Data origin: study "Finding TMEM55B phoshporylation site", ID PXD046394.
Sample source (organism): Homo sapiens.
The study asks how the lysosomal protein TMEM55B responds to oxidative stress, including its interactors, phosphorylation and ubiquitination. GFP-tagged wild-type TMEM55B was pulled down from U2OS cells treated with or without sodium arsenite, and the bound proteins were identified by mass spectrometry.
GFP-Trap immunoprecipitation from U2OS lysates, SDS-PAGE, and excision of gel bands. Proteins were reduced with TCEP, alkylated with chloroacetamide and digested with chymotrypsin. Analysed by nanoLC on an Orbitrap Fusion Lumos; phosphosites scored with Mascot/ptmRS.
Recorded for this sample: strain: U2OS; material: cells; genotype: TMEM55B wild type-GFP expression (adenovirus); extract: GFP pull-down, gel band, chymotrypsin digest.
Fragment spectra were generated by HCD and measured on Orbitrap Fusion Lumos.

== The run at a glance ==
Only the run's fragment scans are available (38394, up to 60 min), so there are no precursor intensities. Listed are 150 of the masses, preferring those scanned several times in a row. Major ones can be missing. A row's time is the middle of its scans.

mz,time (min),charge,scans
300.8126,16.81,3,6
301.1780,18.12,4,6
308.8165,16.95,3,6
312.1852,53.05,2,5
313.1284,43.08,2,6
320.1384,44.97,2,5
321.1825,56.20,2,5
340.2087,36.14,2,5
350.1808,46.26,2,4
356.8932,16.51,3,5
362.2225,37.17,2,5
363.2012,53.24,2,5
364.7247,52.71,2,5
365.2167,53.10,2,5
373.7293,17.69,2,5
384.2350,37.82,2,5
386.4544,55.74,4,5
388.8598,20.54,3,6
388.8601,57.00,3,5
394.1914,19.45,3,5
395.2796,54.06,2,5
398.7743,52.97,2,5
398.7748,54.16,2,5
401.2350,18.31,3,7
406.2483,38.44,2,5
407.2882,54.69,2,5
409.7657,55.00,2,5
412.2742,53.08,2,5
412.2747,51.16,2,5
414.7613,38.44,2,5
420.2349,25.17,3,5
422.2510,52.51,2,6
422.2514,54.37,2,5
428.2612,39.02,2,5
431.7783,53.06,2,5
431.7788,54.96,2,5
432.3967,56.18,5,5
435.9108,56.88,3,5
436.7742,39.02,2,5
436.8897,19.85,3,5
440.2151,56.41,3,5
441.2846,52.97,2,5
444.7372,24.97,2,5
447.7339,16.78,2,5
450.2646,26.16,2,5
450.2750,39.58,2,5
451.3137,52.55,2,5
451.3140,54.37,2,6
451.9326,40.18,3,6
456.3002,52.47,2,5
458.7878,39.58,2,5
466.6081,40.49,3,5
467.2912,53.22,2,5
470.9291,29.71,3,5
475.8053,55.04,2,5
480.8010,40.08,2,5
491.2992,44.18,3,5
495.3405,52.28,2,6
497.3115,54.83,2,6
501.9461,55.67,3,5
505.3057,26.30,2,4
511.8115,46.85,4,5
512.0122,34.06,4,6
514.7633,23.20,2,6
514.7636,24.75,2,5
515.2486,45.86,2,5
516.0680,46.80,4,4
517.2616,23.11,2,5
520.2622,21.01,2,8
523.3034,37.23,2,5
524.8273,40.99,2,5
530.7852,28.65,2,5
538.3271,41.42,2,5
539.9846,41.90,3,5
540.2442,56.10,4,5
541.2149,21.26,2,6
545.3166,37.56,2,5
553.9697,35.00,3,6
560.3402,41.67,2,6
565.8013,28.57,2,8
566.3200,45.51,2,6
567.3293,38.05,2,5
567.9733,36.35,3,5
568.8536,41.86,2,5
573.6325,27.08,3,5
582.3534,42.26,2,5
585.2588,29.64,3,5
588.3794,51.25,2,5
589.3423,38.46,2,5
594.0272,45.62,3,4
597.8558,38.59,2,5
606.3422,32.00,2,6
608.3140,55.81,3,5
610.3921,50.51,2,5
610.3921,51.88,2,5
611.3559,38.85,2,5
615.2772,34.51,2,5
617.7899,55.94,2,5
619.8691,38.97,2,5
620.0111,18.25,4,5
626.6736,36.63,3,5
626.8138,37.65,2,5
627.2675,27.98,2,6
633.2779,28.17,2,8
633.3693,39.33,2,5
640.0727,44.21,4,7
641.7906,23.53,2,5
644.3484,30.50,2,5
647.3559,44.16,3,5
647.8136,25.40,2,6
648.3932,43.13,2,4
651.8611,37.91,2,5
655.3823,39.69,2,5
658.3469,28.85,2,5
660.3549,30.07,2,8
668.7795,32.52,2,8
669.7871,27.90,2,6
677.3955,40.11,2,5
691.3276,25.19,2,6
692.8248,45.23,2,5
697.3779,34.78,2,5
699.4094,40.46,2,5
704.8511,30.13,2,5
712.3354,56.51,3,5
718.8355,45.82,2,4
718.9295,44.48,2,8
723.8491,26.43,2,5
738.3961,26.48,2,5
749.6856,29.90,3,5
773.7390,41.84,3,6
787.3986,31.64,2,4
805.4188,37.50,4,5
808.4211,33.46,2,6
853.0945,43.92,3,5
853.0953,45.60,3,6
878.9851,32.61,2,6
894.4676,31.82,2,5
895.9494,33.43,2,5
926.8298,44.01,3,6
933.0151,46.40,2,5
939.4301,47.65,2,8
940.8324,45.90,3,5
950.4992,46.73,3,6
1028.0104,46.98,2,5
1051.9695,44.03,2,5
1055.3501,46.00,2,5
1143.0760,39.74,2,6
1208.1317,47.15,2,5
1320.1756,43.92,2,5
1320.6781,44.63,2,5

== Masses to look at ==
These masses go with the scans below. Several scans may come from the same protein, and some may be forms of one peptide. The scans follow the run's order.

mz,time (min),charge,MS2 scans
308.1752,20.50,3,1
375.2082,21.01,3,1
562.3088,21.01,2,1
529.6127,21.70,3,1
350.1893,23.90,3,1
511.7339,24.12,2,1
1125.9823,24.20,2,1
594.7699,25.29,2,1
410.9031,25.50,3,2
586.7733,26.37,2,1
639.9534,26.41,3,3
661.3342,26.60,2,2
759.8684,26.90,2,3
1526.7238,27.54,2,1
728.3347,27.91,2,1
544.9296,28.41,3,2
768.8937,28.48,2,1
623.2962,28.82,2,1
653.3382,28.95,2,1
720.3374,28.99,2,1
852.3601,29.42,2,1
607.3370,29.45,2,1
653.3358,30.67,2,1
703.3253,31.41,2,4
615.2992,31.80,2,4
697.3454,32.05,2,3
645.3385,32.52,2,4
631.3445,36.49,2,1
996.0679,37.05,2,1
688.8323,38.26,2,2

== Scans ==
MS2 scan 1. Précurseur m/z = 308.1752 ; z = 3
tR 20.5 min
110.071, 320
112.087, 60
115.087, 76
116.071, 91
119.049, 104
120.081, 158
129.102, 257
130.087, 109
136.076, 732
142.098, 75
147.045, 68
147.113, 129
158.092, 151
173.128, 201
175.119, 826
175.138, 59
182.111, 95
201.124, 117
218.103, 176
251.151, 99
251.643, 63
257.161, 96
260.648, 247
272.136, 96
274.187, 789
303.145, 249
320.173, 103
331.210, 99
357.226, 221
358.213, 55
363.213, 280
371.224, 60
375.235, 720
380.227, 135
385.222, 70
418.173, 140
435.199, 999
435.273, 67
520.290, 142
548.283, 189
Ions assigned: y1 (175.12), y2 (274.19), y3 (375.24), y6++ (380.23), b2 (320.17), b3 (435.20), b3++ (218.10), b4 (548.28), y1-NH3 (158.09), y2-NH3 (257.16), y3-H2O (357.23), y6-H2O++ (371.22), b2-NH3 (303.15), b3-NH3 (418.17), a4 (520.29), internal TV-CO (173.13), internal TV (201.12), internal RD (272.14), internal RDL (385.22), imm R-NH3 (112.09), imm Y (136.08)
Best hit: YRDLTVR (very high)

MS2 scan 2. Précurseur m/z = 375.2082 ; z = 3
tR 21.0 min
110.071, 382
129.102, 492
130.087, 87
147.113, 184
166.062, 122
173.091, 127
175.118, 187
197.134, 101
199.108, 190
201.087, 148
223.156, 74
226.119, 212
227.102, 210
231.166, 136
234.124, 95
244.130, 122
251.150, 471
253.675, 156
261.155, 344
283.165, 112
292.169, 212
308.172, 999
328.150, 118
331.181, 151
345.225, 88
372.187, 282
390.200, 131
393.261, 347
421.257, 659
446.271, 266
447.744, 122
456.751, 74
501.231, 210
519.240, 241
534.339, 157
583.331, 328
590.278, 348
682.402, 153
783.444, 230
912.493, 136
Ions assigned: y1 (147.11), y2 (261.16), y3 (390.20), y4 (519.24), y5 (590.28), b2 (251.15), b3 (308.17), b4 (421.26), b5 (534.34), y1-H2O (129.10), y1-NH3 (130.09), y2-NH3 (244.13), y3-H2O (372.19), y4-H2O (501.23), a2 (223.16), a4 (393.26), internal AE-CO (173.09), internal AE (201.09), imm H (110.07)
Best hit: IHGIIAEENK (very high)
Probably co-isolated: LPETVHTAVR, 3+, precursor 374.88. Ions: y1 (175.12), y3 (345.23), y4 (446.27), y5 (583.33), y6 (682.40), y7 (783.44), y8 (912.49)

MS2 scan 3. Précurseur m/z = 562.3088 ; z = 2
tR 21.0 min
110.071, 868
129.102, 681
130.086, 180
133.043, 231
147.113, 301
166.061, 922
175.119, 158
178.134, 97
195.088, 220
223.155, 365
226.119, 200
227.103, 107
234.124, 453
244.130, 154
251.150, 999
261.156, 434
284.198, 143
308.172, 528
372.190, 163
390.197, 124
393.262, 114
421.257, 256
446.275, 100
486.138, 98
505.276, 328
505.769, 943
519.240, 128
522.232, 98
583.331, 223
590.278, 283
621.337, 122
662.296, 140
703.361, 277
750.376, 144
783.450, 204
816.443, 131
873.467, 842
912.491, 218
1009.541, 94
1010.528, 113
Same neutral mass as scan 2, at another charge and at about the same time. Recurring here: that scan's b2, b3, b4, y1, y2, y3, y4 and y5.
Ions assigned: y1 (147.11), y2 (261.16), y3 (390.20), y4 (519.24), y5 (590.28), y6 (703.36), y7 (816.44), y8 (873.47), y9 (1010.53), y9++ (505.77), b2 (251.15), b3 (308.17), b4 (421.26), y1-H2O (129.10), y1-NH3 (130.09), y2-NH3 (244.13), y3-H2O (372.19), a2 (223.16), a4 (393.26), internal HG (195.09), internal GII (284.20), imm H (110.07)
Best hit: IHGIIAEENK (very high)

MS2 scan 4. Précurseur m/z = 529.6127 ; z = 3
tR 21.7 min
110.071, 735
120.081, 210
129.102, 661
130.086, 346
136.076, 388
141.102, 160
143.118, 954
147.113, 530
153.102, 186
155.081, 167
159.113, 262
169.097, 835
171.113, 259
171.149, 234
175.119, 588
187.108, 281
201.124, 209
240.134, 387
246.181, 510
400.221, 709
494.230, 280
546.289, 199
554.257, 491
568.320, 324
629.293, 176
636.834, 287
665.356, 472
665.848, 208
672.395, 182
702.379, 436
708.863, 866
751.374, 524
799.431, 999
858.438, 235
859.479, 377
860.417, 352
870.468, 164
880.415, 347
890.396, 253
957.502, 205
Ions assigned: y1 (175.12), y5 (568.32), y8 (859.48), y11++ (636.83), y13++ (708.86), b2 (171.11), b2-H2O (153.10), b3-H2O (240.13), a2 (143.12)
Best hit: GLSGPC(cam)RPPPPPQAR (high)
Probably co-isolated: VSAPGVQGDVK, 2+, precursor 528.79. Ions: y1 (147.11), b2 (187.11), y2 (246.18), y5 (546.29), y7 (702.38), y8 (799.43), y9 (870.47), y10 (957.50)

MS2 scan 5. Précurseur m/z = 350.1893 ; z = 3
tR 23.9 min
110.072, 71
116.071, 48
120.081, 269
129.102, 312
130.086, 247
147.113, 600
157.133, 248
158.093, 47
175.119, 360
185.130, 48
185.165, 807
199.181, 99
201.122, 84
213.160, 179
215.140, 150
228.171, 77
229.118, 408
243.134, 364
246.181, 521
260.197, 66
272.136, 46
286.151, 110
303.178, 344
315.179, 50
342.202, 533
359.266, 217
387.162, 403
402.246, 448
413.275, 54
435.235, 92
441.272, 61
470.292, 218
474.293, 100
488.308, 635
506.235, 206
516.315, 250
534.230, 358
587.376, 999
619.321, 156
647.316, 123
Ions assigned: y1 (175.12), y2 (303.18), y3 (402.25), b2 (272.14), b3 (387.16), b4 (534.23), b5 (647.32), y1-NH3 (158.09), y2-NH3 (286.15), a4 (506.24), a5 (619.32), imm F (120.08)
Best hit: DRDFLVQR (very high)

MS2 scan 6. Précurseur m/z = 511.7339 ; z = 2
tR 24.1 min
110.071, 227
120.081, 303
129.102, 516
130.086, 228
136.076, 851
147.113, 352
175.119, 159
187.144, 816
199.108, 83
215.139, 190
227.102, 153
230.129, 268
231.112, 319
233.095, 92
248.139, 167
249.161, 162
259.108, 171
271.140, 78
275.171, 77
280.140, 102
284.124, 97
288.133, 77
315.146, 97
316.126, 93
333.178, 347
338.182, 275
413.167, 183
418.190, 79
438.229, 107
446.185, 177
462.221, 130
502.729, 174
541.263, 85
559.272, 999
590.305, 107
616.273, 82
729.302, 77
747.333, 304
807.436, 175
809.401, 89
Ions assigned: y1 (147.11), y3 (333.18), y4 (462.22), y5 (559.27), y5++ (280.14), y7 (747.33), y1-H2O (129.10), y1-NH3 (130.09), y5-H2O (541.26), b2-NH3 (259.11), b3-H2O (315.15), b3-NH3 (316.13), b4-H2O (446.19), b7-H2O (729.30), a2 (248.14), prec-H2O++ (502.73), internal PE-CO (199.11), internal PE (227.10), internal PEG (284.12), internal PEGE (413.17), imm F (120.08)
Best hit: QFGMPEGEK (very high)

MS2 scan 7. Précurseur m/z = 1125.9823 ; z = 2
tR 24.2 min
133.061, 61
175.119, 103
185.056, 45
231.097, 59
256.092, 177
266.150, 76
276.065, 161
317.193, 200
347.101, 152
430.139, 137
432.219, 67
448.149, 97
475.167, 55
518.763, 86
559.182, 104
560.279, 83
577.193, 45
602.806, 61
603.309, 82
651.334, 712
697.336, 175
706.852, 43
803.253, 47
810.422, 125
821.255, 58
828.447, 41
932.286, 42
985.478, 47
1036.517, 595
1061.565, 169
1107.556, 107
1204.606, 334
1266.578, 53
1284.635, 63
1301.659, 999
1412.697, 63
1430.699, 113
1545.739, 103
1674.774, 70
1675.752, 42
Ions assigned: y1 (175.12), y3 (317.19), y4 (432.22), y5 (560.28), y6 (697.34), y7 (810.42), y9 (1036.52), y10 (1107.56), y11 (1204.61), y11++ (602.81), y12 (1301.66), y12++ (651.33), y13 (1430.70), y14 (1545.74), y15 (1674.77), b2 (276.07), b3 (347.10), b4 (448.15), b5 (577.19), b7 (821.26), y12-NH3 (1284.64), y13-H2O (1412.70), y13-H2O++ (706.85), b4-H2O (430.14), b5-H2O (559.18), b7-H2O (803.25), b8-H2O (932.29), internal TE (231.10), internal PPA (266.15), internal TEED (475.17), y11++ iso1 (603.31)
Best hit: DC(cam)ATEEDEPPAPELHQDAAR (very high)

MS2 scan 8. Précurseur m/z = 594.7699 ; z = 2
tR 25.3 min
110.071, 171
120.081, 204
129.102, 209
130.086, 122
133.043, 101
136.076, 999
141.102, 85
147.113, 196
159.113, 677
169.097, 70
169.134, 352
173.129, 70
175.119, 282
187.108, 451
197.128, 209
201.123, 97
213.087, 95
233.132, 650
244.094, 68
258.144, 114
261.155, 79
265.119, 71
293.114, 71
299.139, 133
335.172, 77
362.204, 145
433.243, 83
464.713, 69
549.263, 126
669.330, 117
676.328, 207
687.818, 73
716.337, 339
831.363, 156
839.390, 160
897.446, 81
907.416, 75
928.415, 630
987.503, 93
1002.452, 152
Ions assigned: y1 (175.12), y5 (716.34), y6 (831.36), y7 (928.42), y7++ (464.71), b2-CH4SO (197.13), a2 (233.13), imm Y (136.08)
Best hit: M(ox)LPDYYNTR (very high)

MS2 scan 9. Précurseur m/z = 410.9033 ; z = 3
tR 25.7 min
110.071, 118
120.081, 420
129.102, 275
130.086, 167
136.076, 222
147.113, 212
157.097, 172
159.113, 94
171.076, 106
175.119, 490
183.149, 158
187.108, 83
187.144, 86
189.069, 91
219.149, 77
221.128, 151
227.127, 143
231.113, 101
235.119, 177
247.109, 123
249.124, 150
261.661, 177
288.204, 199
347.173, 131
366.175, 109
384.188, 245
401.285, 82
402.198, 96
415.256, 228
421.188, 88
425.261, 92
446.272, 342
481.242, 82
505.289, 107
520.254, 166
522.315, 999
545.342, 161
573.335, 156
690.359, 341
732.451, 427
Ions assigned: y1 (175.12), y2 (288.20), y3 (425.26), y4 (522.32), y4++ (261.66), y6 (732.45), y7++ (415.26), b4 (402.20), y4-NH3 (505.29), b4-H2O (384.19), b5-H2O (481.24), internal SV-CO (159.11), internal SV (187.11), internal PH (235.12), imm H (110.07)
Best hit: QSVSPPIPHLR (very high)

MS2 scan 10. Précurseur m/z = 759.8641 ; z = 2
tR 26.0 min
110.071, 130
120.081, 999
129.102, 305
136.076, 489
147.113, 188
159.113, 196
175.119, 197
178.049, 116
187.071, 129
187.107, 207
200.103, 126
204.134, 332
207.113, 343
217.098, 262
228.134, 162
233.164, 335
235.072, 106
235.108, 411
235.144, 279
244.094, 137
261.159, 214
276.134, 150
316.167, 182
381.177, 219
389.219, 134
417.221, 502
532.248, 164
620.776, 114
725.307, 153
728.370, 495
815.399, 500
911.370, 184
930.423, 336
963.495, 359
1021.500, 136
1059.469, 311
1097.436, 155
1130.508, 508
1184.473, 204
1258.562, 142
Ions assigned: y1 (175.12), y4 (417.22), y5 (532.25), y7 (728.37), y8 (815.40), y9 (930.42), y10 (1059.47), y11 (1130.51), y12 (1258.56), b2 (261.16), b3 (389.22), y12-H2O++ (620.78), a2 (233.16), internal QA (200.10), internal FQ (276.13), imm F (120.08)
Best hit: LFQAEDSPVDGQGR (very high)

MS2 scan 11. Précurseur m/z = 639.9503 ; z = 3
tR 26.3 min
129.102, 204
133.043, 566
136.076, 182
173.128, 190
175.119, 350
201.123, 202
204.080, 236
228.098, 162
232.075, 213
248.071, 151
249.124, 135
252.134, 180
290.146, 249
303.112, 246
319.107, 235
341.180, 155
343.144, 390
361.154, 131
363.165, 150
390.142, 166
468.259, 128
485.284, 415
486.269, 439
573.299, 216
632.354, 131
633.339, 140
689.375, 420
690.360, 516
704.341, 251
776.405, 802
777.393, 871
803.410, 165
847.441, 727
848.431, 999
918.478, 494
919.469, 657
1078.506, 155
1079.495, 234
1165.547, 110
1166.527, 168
Ions assigned: y10 (1166.53), y1-H2O (129.10), a2 (249.12), imm Y (136.08)
Best hit: EFVTGMSGM(ox)YHGDLTEK (low); EFVTGM(ox)SGMYHGDLTEK (very low)
Positional isomers that this scan does not fully resolve.

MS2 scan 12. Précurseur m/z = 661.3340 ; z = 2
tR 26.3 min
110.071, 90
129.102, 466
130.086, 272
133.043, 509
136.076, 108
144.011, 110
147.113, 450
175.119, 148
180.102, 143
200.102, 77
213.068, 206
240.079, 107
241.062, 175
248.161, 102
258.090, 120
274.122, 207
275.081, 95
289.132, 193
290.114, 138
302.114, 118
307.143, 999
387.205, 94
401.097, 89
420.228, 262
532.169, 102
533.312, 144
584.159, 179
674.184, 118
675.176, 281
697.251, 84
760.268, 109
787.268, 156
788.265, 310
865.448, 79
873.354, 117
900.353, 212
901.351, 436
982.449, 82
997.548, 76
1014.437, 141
Ions assigned: y1 (175.12), y9-CH4SO (997.55)
Best hit: LM(ox)EQLANIAM(ox)R (very low); LM(ox)EQLANLAM(ox)R (very low); HSANHNVKDATK (very low)

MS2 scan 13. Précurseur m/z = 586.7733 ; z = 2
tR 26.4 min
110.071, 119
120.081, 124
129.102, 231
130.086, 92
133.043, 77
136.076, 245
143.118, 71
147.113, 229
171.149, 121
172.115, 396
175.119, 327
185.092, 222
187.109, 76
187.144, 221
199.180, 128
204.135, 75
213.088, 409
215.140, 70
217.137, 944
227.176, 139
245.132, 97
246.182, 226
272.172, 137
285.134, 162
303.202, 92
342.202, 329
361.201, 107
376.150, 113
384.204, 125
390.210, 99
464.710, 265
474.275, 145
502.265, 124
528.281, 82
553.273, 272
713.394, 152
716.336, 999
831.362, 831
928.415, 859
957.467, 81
Against scan 8, this peptide measures about 15.99 Da lighter. Shared peaks include scan 8's y1, y5, y6, y7 and y7++.
Ions assigned: y1 (175.12), y3 (390.21), y4 (553.27), y5 (716.34), y6 (831.36), y7 (928.42), y7++ (464.71), b2 (245.13), a2 (217.14), internal PD-CO (185.09), internal PD (213.09), internal PDY (376.15), imm Y (136.08)
Best hit: MLPDYYNTR (very high)

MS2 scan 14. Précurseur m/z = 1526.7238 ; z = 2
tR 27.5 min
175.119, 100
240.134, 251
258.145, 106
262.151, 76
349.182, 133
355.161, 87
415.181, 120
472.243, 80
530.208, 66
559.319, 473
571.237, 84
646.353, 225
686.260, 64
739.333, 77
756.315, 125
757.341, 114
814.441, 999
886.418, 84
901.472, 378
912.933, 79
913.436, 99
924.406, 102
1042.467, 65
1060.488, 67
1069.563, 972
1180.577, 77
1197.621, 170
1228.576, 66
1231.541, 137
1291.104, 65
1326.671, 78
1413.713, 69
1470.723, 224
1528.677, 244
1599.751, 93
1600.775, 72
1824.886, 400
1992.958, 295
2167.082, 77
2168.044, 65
Ions assigned: y1 (175.12), y2 (262.15), y3 (349.18), y5 (559.32), y6 (646.35), y8 (814.44), y9 (901.47), y11 (1069.56), y12 (1197.62), y13 (1326.67), y14 (1413.71), y15 (1470.72), y16 (1599.75), y18 (1824.89), y18++ (912.93), y20 (1992.96), y26++ (1291.10), b3 (258.15), b5 (472.24), b9 (886.42), b11 (1060.49), b13 (1228.58), b3-H2O (240.13), b11-H2O (1042.47), internal PQE (355.16), internal PSTE (415.18), y18++ iso1 (913.44)
Best hit: ASVVDPSTESSPAPQEGSEQPASPASPLSSR (very high)

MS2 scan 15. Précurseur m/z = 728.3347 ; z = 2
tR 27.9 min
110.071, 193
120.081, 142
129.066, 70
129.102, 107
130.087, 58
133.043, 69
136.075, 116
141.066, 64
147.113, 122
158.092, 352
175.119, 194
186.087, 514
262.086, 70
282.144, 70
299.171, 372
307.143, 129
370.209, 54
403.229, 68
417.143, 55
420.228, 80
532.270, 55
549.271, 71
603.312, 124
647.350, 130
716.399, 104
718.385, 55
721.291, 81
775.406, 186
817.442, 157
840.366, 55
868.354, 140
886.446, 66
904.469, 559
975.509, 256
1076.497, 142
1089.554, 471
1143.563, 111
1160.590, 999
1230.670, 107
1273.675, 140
Ions assigned: y1 (147.11), y2 (307.14), y3 (420.23), y4 (549.27), b2 (262.09), y1-H2O (129.10), y1-NH3 (130.09), imm F (120.08), imm C(cam) (133.04)
Best hit: M(ox)NQEQFIELC(cam)K (high)

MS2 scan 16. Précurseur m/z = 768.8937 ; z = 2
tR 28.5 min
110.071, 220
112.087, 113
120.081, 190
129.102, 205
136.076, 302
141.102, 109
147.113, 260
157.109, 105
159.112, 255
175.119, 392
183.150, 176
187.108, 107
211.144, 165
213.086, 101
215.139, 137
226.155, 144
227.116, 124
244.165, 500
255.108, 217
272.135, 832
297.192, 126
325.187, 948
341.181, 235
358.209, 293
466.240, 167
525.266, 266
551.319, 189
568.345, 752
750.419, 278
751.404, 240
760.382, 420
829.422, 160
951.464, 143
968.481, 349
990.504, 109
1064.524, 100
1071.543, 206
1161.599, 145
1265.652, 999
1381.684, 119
Ions assigned: y1 (175.12), y3 (466.24), y7 (968.48), y10 (1265.65), b2 (272.14), b7 (829.42), b9 (1071.54), y1-H2O (157.11), y7-NH3 (951.46), b2-NH3 (255.11), prec-NH3++ (760.38), imm R-NH3 (112.09), imm Y (136.08)
Best hit: RDPSLPYLEQYR (high)

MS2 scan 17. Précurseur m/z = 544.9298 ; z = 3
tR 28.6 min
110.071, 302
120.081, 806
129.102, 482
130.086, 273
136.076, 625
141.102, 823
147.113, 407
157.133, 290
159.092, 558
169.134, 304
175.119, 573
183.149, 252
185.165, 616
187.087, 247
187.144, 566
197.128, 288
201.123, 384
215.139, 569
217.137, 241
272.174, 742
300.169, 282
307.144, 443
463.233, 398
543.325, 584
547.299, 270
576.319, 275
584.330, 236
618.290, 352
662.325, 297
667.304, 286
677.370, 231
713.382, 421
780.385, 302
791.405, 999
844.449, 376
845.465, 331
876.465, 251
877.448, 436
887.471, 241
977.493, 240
Ions assigned: y1 (175.12), y2 (272.17), y4 (547.30), y5 (662.33), b5 (584.33), imm F (120.08), imm W (159.09)
Best hit: ARWGLEEEDFQPR (very high)
Probably co-isolated: LWNTLGVC(cam)K, 2+, precursor 545.79. Ions: y1 (147.11), b2 (300.17), y2 (307.14), y4 (463.23), y5 (576.32), y6 (677.37), y7 (791.41), y8 (977.49)

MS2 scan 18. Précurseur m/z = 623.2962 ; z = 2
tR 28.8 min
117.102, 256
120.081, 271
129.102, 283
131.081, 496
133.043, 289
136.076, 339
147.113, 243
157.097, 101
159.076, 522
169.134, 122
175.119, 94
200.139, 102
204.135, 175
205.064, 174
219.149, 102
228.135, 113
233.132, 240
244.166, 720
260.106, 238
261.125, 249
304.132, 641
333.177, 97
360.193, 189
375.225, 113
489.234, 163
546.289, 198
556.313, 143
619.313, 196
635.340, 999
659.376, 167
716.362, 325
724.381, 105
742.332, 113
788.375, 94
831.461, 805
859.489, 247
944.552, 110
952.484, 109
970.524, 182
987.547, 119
Ions assigned: y1 (147.11), y2 (244.17), b2 (159.08), y1-H2O (129.10), y4-NH3 (489.23), y8-CH4SO (952.48), a2 (131.08), imm F (120.08), imm Y (136.08)
Best hit: SAASYM(ox)LFDPK (high)
Probably co-isolated: VC(cam)QSLINVEGK, 2+, precursor 623.83. Ions: y2 (204.14), b2 (260.11), y3 (333.18), y5 (546.29), y6 (659.38), y8 (859.49), y9 (987.55)

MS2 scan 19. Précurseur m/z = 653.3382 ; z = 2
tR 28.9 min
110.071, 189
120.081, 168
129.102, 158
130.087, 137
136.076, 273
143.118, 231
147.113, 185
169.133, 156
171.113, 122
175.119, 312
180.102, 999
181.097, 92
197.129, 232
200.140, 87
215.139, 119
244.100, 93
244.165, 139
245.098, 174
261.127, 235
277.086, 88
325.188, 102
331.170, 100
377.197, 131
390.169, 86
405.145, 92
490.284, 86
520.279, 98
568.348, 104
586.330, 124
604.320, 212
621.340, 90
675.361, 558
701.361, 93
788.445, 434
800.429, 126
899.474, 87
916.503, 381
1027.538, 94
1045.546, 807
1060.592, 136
Ions assigned: y1 (175.12), y3 (377.20), y4 (490.28), y5 (604.32), y6 (675.36), y7 (788.45), y8 (916.50), y9 (1045.55), b2 (261.13), b3 (390.17), y8-NH3 (899.47), y9-H2O (1027.54), b2-CH4SO (197.13), prec-CH4SO++ (621.34), internal M(ox)E (277.09), internal M(ox)EQ (405.15)
Best hit: LM(ox)EQLANIAMR (low); LM(ox)EQLANLAMR (low)
Leucine and isoleucine cannot be told apart here.

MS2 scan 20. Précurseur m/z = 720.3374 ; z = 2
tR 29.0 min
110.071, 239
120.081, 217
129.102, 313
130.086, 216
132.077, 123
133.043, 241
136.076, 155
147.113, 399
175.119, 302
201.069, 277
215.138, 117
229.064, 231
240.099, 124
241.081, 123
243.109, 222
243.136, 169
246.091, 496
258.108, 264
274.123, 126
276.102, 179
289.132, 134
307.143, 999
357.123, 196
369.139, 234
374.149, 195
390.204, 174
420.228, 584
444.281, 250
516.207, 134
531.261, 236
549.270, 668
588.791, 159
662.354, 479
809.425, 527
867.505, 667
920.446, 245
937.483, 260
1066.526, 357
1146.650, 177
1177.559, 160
Against scan 15, this peptide measures about 15.99 Da lighter. Shared peaks include scan 15's y1, y2, y3 and y4. Shifted by that mass: scan 15's b2 to 246.09.
Ions assigned: y1 (147.11), y2 (307.14), y3 (420.23), y4 (549.27), y5 (662.35), y6 (809.43), y7 (937.48), y8 (1066.53), b2 (246.09), b3 (374.15), y1-H2O (129.10), y1-NH3 (130.09), y2-H2O (289.13), y4-H2O (531.26), y9-NH3 (1177.56), y9-H2O++ (588.79), b2-NH3 (229.06), b3-NH3 (357.12), internal IE-CO (215.14), internal QE-H2O (240.10), internal NQ (243.11), internal IE (243.14), internal QE (258.11), internal LC(cam) (274.12), internal FIE (390.20), imm F (120.08), imm C(cam) (133.04)
Best hit: MNQEQFIELC(cam)K (very high)

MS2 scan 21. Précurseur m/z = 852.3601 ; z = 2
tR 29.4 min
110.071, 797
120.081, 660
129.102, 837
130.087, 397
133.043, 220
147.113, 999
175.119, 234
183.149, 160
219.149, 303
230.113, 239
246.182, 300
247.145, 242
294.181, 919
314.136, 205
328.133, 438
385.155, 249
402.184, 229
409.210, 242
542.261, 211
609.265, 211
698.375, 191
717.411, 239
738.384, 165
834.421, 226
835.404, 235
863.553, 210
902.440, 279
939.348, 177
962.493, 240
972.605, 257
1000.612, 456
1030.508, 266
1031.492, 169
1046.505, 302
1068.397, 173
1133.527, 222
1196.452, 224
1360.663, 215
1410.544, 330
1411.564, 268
Ions assigned: y1 (147.11), y2 (294.18), y3 (409.21), y7 (902.44), y9 (1030.51), b3 (328.13), b4 (385.16), b9 (939.35), b10 (1068.40), b11 (1196.45), b13 (1410.54), y1-H2O (129.10), y1-NH3 (130.09), internal LAGC(cam) (402.18), imm H (110.07), imm F (120.08), imm C(cam) (133.04)
Best hit: C(pyrocam)LAGC(cam)EGAHEQVDFK (moderate)

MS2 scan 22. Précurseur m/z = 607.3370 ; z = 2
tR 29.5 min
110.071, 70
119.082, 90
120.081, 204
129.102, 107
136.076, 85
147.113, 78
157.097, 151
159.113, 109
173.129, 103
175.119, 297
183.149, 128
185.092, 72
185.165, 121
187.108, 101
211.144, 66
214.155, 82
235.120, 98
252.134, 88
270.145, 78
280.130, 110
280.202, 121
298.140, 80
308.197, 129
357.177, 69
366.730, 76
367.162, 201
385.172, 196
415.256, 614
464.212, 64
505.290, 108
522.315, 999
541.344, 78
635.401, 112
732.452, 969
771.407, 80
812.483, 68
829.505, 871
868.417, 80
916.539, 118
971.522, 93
Against scan 9, this peptide measures about 17.03 Da lighter. Shared peaks include scan 9's y1, y4, y6 and y7++. Shifted by that mass: that scan's b4 to 385.17.
Ions assigned: y1 (175.12), y4 (522.32), y5 (635.40), y6 (732.45), y6++ (366.73), y7 (829.51), y7++ (415.26), y8 (916.54), b3 (298.14), b4 (385.17), y4-NH3 (505.29), y7-NH3 (812.48), b3-H2O (280.13), b4-H2O (367.16), b5-H2O (464.21), b8-H2O (771.41), a3 (270.15), a4 (357.18), internal SP-CO (157.10), internal SV-CO (159.11), internal PI-CO (183.15), internal SP (185.09), internal SV (187.11), internal PI (211.14), internal PH (235.12), internal PPI (308.20), imm H (110.07)
Best hit: (pyro)-QSVSPPIPHLR (very high)

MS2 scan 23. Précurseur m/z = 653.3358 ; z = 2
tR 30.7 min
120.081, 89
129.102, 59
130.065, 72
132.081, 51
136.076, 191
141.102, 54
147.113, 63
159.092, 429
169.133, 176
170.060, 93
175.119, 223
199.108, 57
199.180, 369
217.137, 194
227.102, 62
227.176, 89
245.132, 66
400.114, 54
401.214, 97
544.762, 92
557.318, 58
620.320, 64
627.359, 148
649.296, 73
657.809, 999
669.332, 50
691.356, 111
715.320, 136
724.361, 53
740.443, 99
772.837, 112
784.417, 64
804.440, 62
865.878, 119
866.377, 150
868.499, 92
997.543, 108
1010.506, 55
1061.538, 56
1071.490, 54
Ions assigned: y1 (175.12), y5 (620.32), y6 (691.36), y7 (804.44), y9 (1061.54), b2 (245.13), y6-CH4SO (627.36), y7-CH4SO (740.44), y8-CH4SO (868.50), y9-CH4SO (997.54), b6-NH3 (669.33), a2 (217.14)
Best hit: LMEQLANIAM(ox)R (low); LMEQLANLAM(ox)R (low)
Leucine and isoleucine cannot be told apart here.

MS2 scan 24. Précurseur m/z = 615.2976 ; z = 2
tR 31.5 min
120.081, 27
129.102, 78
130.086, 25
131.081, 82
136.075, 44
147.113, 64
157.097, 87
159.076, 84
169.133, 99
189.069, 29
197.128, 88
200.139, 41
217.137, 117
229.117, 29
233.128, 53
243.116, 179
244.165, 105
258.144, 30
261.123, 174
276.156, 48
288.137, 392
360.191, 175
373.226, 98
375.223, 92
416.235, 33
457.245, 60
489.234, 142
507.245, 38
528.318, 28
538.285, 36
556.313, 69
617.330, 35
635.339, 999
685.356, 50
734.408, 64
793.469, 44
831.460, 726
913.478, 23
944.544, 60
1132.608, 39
Compared with scan 18, the neutral mass is about 16.00 Da lighter. The peaks in common include scan 18's b2, y1 and y2.
Ions assigned: y1 (147.11), y2 (244.17), b2 (159.08), y1-H2O (129.10), y1-NH3 (130.09), y4-NH3 (489.23), a2 (131.08), imm F (120.08), imm Y (136.08)
Best hit: SAASYMLFDPK (high)

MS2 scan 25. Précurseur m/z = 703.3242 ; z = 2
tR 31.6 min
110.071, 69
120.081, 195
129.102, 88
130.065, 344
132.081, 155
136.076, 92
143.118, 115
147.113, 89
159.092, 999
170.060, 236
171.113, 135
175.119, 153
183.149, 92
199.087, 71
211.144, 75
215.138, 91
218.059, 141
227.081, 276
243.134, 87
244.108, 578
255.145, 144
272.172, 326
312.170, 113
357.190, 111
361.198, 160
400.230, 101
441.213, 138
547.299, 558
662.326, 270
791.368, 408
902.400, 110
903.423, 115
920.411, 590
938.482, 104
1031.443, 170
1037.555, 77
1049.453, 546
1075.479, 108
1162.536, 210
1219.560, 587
Compared with scan 17, this peptide measures about 227.13 Da lighter. Recurring here: that scan's y1, y2, y4 and y5. Moved by the same mass: that scan's b5 to 357.19 (b3 here).
Ions assigned: y1 (175.12), y2 (272.17), y3 (400.23), y4 (547.30), y5 (662.33), y6 (791.37), y7 (920.41), y8 (1049.45), y9 (1162.54), y10 (1219.56), b2 (244.11), b3 (357.19), y2-NH3 (255.15), y7-H2O (902.40), y8-H2O (1031.44), internal GL-CO (143.12), internal GL (171.11), internal LE-CO (215.14), internal LE (243.13), imm F (120.08), imm W (159.09)
Best hit: WGLEEEDFQPR (very high)

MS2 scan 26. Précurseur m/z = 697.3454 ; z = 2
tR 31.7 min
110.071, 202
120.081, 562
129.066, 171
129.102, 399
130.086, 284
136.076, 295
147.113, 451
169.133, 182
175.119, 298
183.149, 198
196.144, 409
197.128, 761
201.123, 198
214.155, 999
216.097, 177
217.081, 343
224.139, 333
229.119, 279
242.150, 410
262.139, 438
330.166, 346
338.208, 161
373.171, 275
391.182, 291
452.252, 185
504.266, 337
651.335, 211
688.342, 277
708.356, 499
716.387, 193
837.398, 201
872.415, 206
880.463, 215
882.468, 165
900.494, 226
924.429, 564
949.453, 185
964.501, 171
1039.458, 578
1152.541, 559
Ions assigned: y1 (147.11), y2 (262.14), y3 (391.18), y4 (504.27), y5 (651.34), y6 (708.36), y7 (837.40), y8 (924.43), y9 (1039.46), y10 (1152.54), b2 (242.15), y1-H2O (129.10), y1-NH3 (130.09), y3-H2O (373.17), b2-H2O (224.14), b3-NH3 (338.21), b4-H2O (452.25), b8-H2O (872.42), a2 (214.16), prec-H2O++ (688.34), internal LD-CO (201.12), internal SE (217.08), internal LD (229.12), imm F (120.08)
Best hit: QLLDSEGFLEDK (very high)

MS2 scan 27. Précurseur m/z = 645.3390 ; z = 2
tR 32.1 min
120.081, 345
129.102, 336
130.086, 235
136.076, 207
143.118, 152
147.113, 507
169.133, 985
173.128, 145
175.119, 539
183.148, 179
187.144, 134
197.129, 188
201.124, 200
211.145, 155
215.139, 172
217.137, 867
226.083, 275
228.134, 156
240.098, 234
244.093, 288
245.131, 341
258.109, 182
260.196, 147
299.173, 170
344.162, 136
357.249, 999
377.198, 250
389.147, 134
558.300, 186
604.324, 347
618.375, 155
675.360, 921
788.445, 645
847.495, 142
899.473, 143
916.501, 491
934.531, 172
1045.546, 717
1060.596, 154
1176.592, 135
Ions assigned: y1 (175.12), y3 (377.20), y5 (604.32), y6 (675.36), y7 (788.45), y8 (916.50), y9 (1045.55), y10 (1176.59), b2 (245.13), y8-NH3 (899.47), a2 (217.14), internal NI (228.13), internal EQ-H2O (240.10), internal EQ (258.11), internal LAN (299.17), internal MEQ (389.15)
Best hit: LMEQLANIAMR (low); LMEQLANLAMR (low)
Leucine and isoleucine cannot be told apart here.

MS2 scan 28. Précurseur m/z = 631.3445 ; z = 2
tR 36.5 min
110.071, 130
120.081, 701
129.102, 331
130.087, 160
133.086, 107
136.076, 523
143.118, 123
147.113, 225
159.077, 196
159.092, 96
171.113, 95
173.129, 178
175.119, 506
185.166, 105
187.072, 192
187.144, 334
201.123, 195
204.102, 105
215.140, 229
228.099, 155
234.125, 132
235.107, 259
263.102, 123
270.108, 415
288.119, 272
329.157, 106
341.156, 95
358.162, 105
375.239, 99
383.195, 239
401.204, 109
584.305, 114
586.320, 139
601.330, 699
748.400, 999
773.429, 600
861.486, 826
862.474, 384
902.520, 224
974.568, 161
Ions assigned: y1 (175.12), y3 (375.24), y5 (601.33), y6 (748.40), y7 (861.49), y8 (974.57), b2 (187.07), b3 (288.12), b4 (401.20), y5-NH3 (584.31), b3-H2O (270.11), b4-H2O (383.20), a2 (159.08), internal SI-CO (173.13), internal TL-CO (187.14), internal SI (201.12), internal TL (215.14), imm F (120.08)
Best hit: N(deam)ATLLFPESIR (very high)

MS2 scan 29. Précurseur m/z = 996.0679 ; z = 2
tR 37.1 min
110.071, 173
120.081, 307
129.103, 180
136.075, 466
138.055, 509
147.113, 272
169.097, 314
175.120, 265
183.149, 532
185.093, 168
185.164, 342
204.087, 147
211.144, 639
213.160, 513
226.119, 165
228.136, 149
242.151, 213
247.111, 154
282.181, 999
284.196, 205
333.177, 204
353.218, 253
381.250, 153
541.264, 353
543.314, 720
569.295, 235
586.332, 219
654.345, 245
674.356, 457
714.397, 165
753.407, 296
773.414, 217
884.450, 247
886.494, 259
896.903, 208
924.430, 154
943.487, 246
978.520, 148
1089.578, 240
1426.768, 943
Ions assigned: y1 (147.11), y3 (333.18), y5 (543.31), y6 (674.36), y7 (773.41), y13 (1426.77), b2 (213.16), b3 (284.20), b4 (381.25), y1-H2O (129.10), a2 (185.16), internal APL (282.18), internal APLA (353.22), internal PDTQV (541.26), internal PDTQVL (654.35)
Best hit: LVAPLAPDTQVLVMPLADK (very high)

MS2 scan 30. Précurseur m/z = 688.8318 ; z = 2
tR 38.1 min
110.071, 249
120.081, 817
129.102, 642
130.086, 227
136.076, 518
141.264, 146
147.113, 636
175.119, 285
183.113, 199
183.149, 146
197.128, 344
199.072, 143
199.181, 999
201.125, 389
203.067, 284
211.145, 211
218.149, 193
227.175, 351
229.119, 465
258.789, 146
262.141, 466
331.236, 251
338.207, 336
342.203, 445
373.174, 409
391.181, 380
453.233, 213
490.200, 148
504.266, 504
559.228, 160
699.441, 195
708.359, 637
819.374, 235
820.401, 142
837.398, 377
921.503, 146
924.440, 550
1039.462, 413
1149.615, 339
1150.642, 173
Relative to scan 26, the neutral mass is about 17.03 Da lighter. Shared peaks include scan 26's y1, y2, y3, y4, y6, y7, y8 and y9.
Ions assigned: y1 (147.11), y2 (262.14), y3 (391.18), y4 (504.27), y6 (708.36), y7 (837.40), y8 (924.44), y9 (1039.46), b3 (338.21), b4 (453.23), y1-H2O (129.10), y1-NH3 (130.09), y3-H2O (373.17), y7-H2O (819.37), a2 (197.13), internal LD-CO (201.13), internal DS (203.07), internal LD (229.12), imm F (120.08)
Best hit: (pyro)-QLLDSEGFLEDK (very high)
Probably co-isolated: ILDLSNFEILAK, 2+, precursor 688.40. Ions: y2 (218.15), b2 (227.18), y3 (331.24), b3 (342.20), y8 (921.50), y10 (1149.62)

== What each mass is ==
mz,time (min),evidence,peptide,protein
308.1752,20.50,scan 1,YRDLTVR,TSG101
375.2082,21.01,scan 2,IHGIIAEENK,TBC1D9B
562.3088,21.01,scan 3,IHGIIAEENK,TBC1D9B
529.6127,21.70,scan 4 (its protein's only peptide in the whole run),GLSGPC(cam)RPPPPPQAR,STK17A (rests on one peptide)
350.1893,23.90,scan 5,DRDFLVQR,TBC1D9B (or a close relative)
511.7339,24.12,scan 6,QFGMPEGEK,TBC1D9B
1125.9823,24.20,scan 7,DC(cam)ATEEDEPPAPELHQDAAR,TBC1D9B
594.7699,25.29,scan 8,M(ox)LPDYYNTR,TBC1D9B (or a close relative)
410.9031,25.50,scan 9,QSVSPPIPHLR,TBC1D9B
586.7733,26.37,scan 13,MLPDYYNTR,TBC1D9B (or a close relative)
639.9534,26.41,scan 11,EFVTGMSGM(ox)YHGDLTEK (only a guess),"TBC1D9B, if the peptide is right"
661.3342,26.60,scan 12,LM(ox)EQLANIAM(ox)R (only a guess),"TBC1D9B (or a close relative), if the peptide is right"
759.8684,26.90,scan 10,LFQAEDSPVDGQGR,IPO13
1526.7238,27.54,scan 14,ASVVDPSTESSPAPQEGSEQPASPASPLSSR,TBC1D9B
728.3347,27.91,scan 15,M(ox)NQEQFIELC(cam)K,TBC1D9B
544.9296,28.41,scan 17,ARWGLEEEDFQPR,P3H4
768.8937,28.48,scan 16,RDPSLPYLEQYR,TBC1D9B
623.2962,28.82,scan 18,SAASYM(ox)LFDPK,P3H4
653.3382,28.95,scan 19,LM(ox)EQLANIAMR (I or L uncertain),TBC1D9B (or a close relative)
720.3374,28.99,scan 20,MNQEQFIELC(cam)K,TBC1D9B
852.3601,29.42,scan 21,C(pyrocam)LAGC(cam)EGAHEQVDFK (uncertain),"P3H4, if the peptide is right"
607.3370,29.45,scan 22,(pyro)-QSVSPPIPHLR,TBC1D9B
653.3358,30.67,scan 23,LMEQLANIAM(ox)R (I or L uncertain),TBC1D9B (or a close relative)
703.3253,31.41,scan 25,WGLEEEDFQPR,P3H4
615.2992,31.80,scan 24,SAASYMLFDPK,P3H4
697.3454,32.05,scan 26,QLLDSEGFLEDK,TBC1D9B
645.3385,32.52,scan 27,LMEQLANIAMR (I or L uncertain),TBC1D9B (or a close relative)
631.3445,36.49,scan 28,N(deam)ATLLFPESIR,TBC1D9B
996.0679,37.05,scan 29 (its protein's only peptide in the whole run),LVAPLAPDTQVLVMPLADK,PDE2A (rests on one peptide)
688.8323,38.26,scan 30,(pyro)-QLLDSEGFLEDK,TBC1D9B

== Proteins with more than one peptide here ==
- Scans 2, 3, 5, 6, 7, 8, 9, 13, 14, 15, 16, 19, 20, 22, 23, 26, 27, 28 and 30: 12 peptides of TBC1 domain family member 9B (TBC1D9B, Q66K14). These scans cover residues 115-124, 147-155, 208-218, 240-262, 382-389, 410-440, 623-631, 738-748, 847-858, 1022-1032 and 1078-1097 of its 1250 residues. 3 of the peptides could also come from a close relative. Scans 11 and 12 may belong here too.
- Scans 17, 18, 24 and 25: 3 peptides of Endoplasmic reticulum protein SC65 (P3H4, Q92791). These scans cover residues 315-325 and 341-353 of its 437 residues. Scan 21 may belong here too.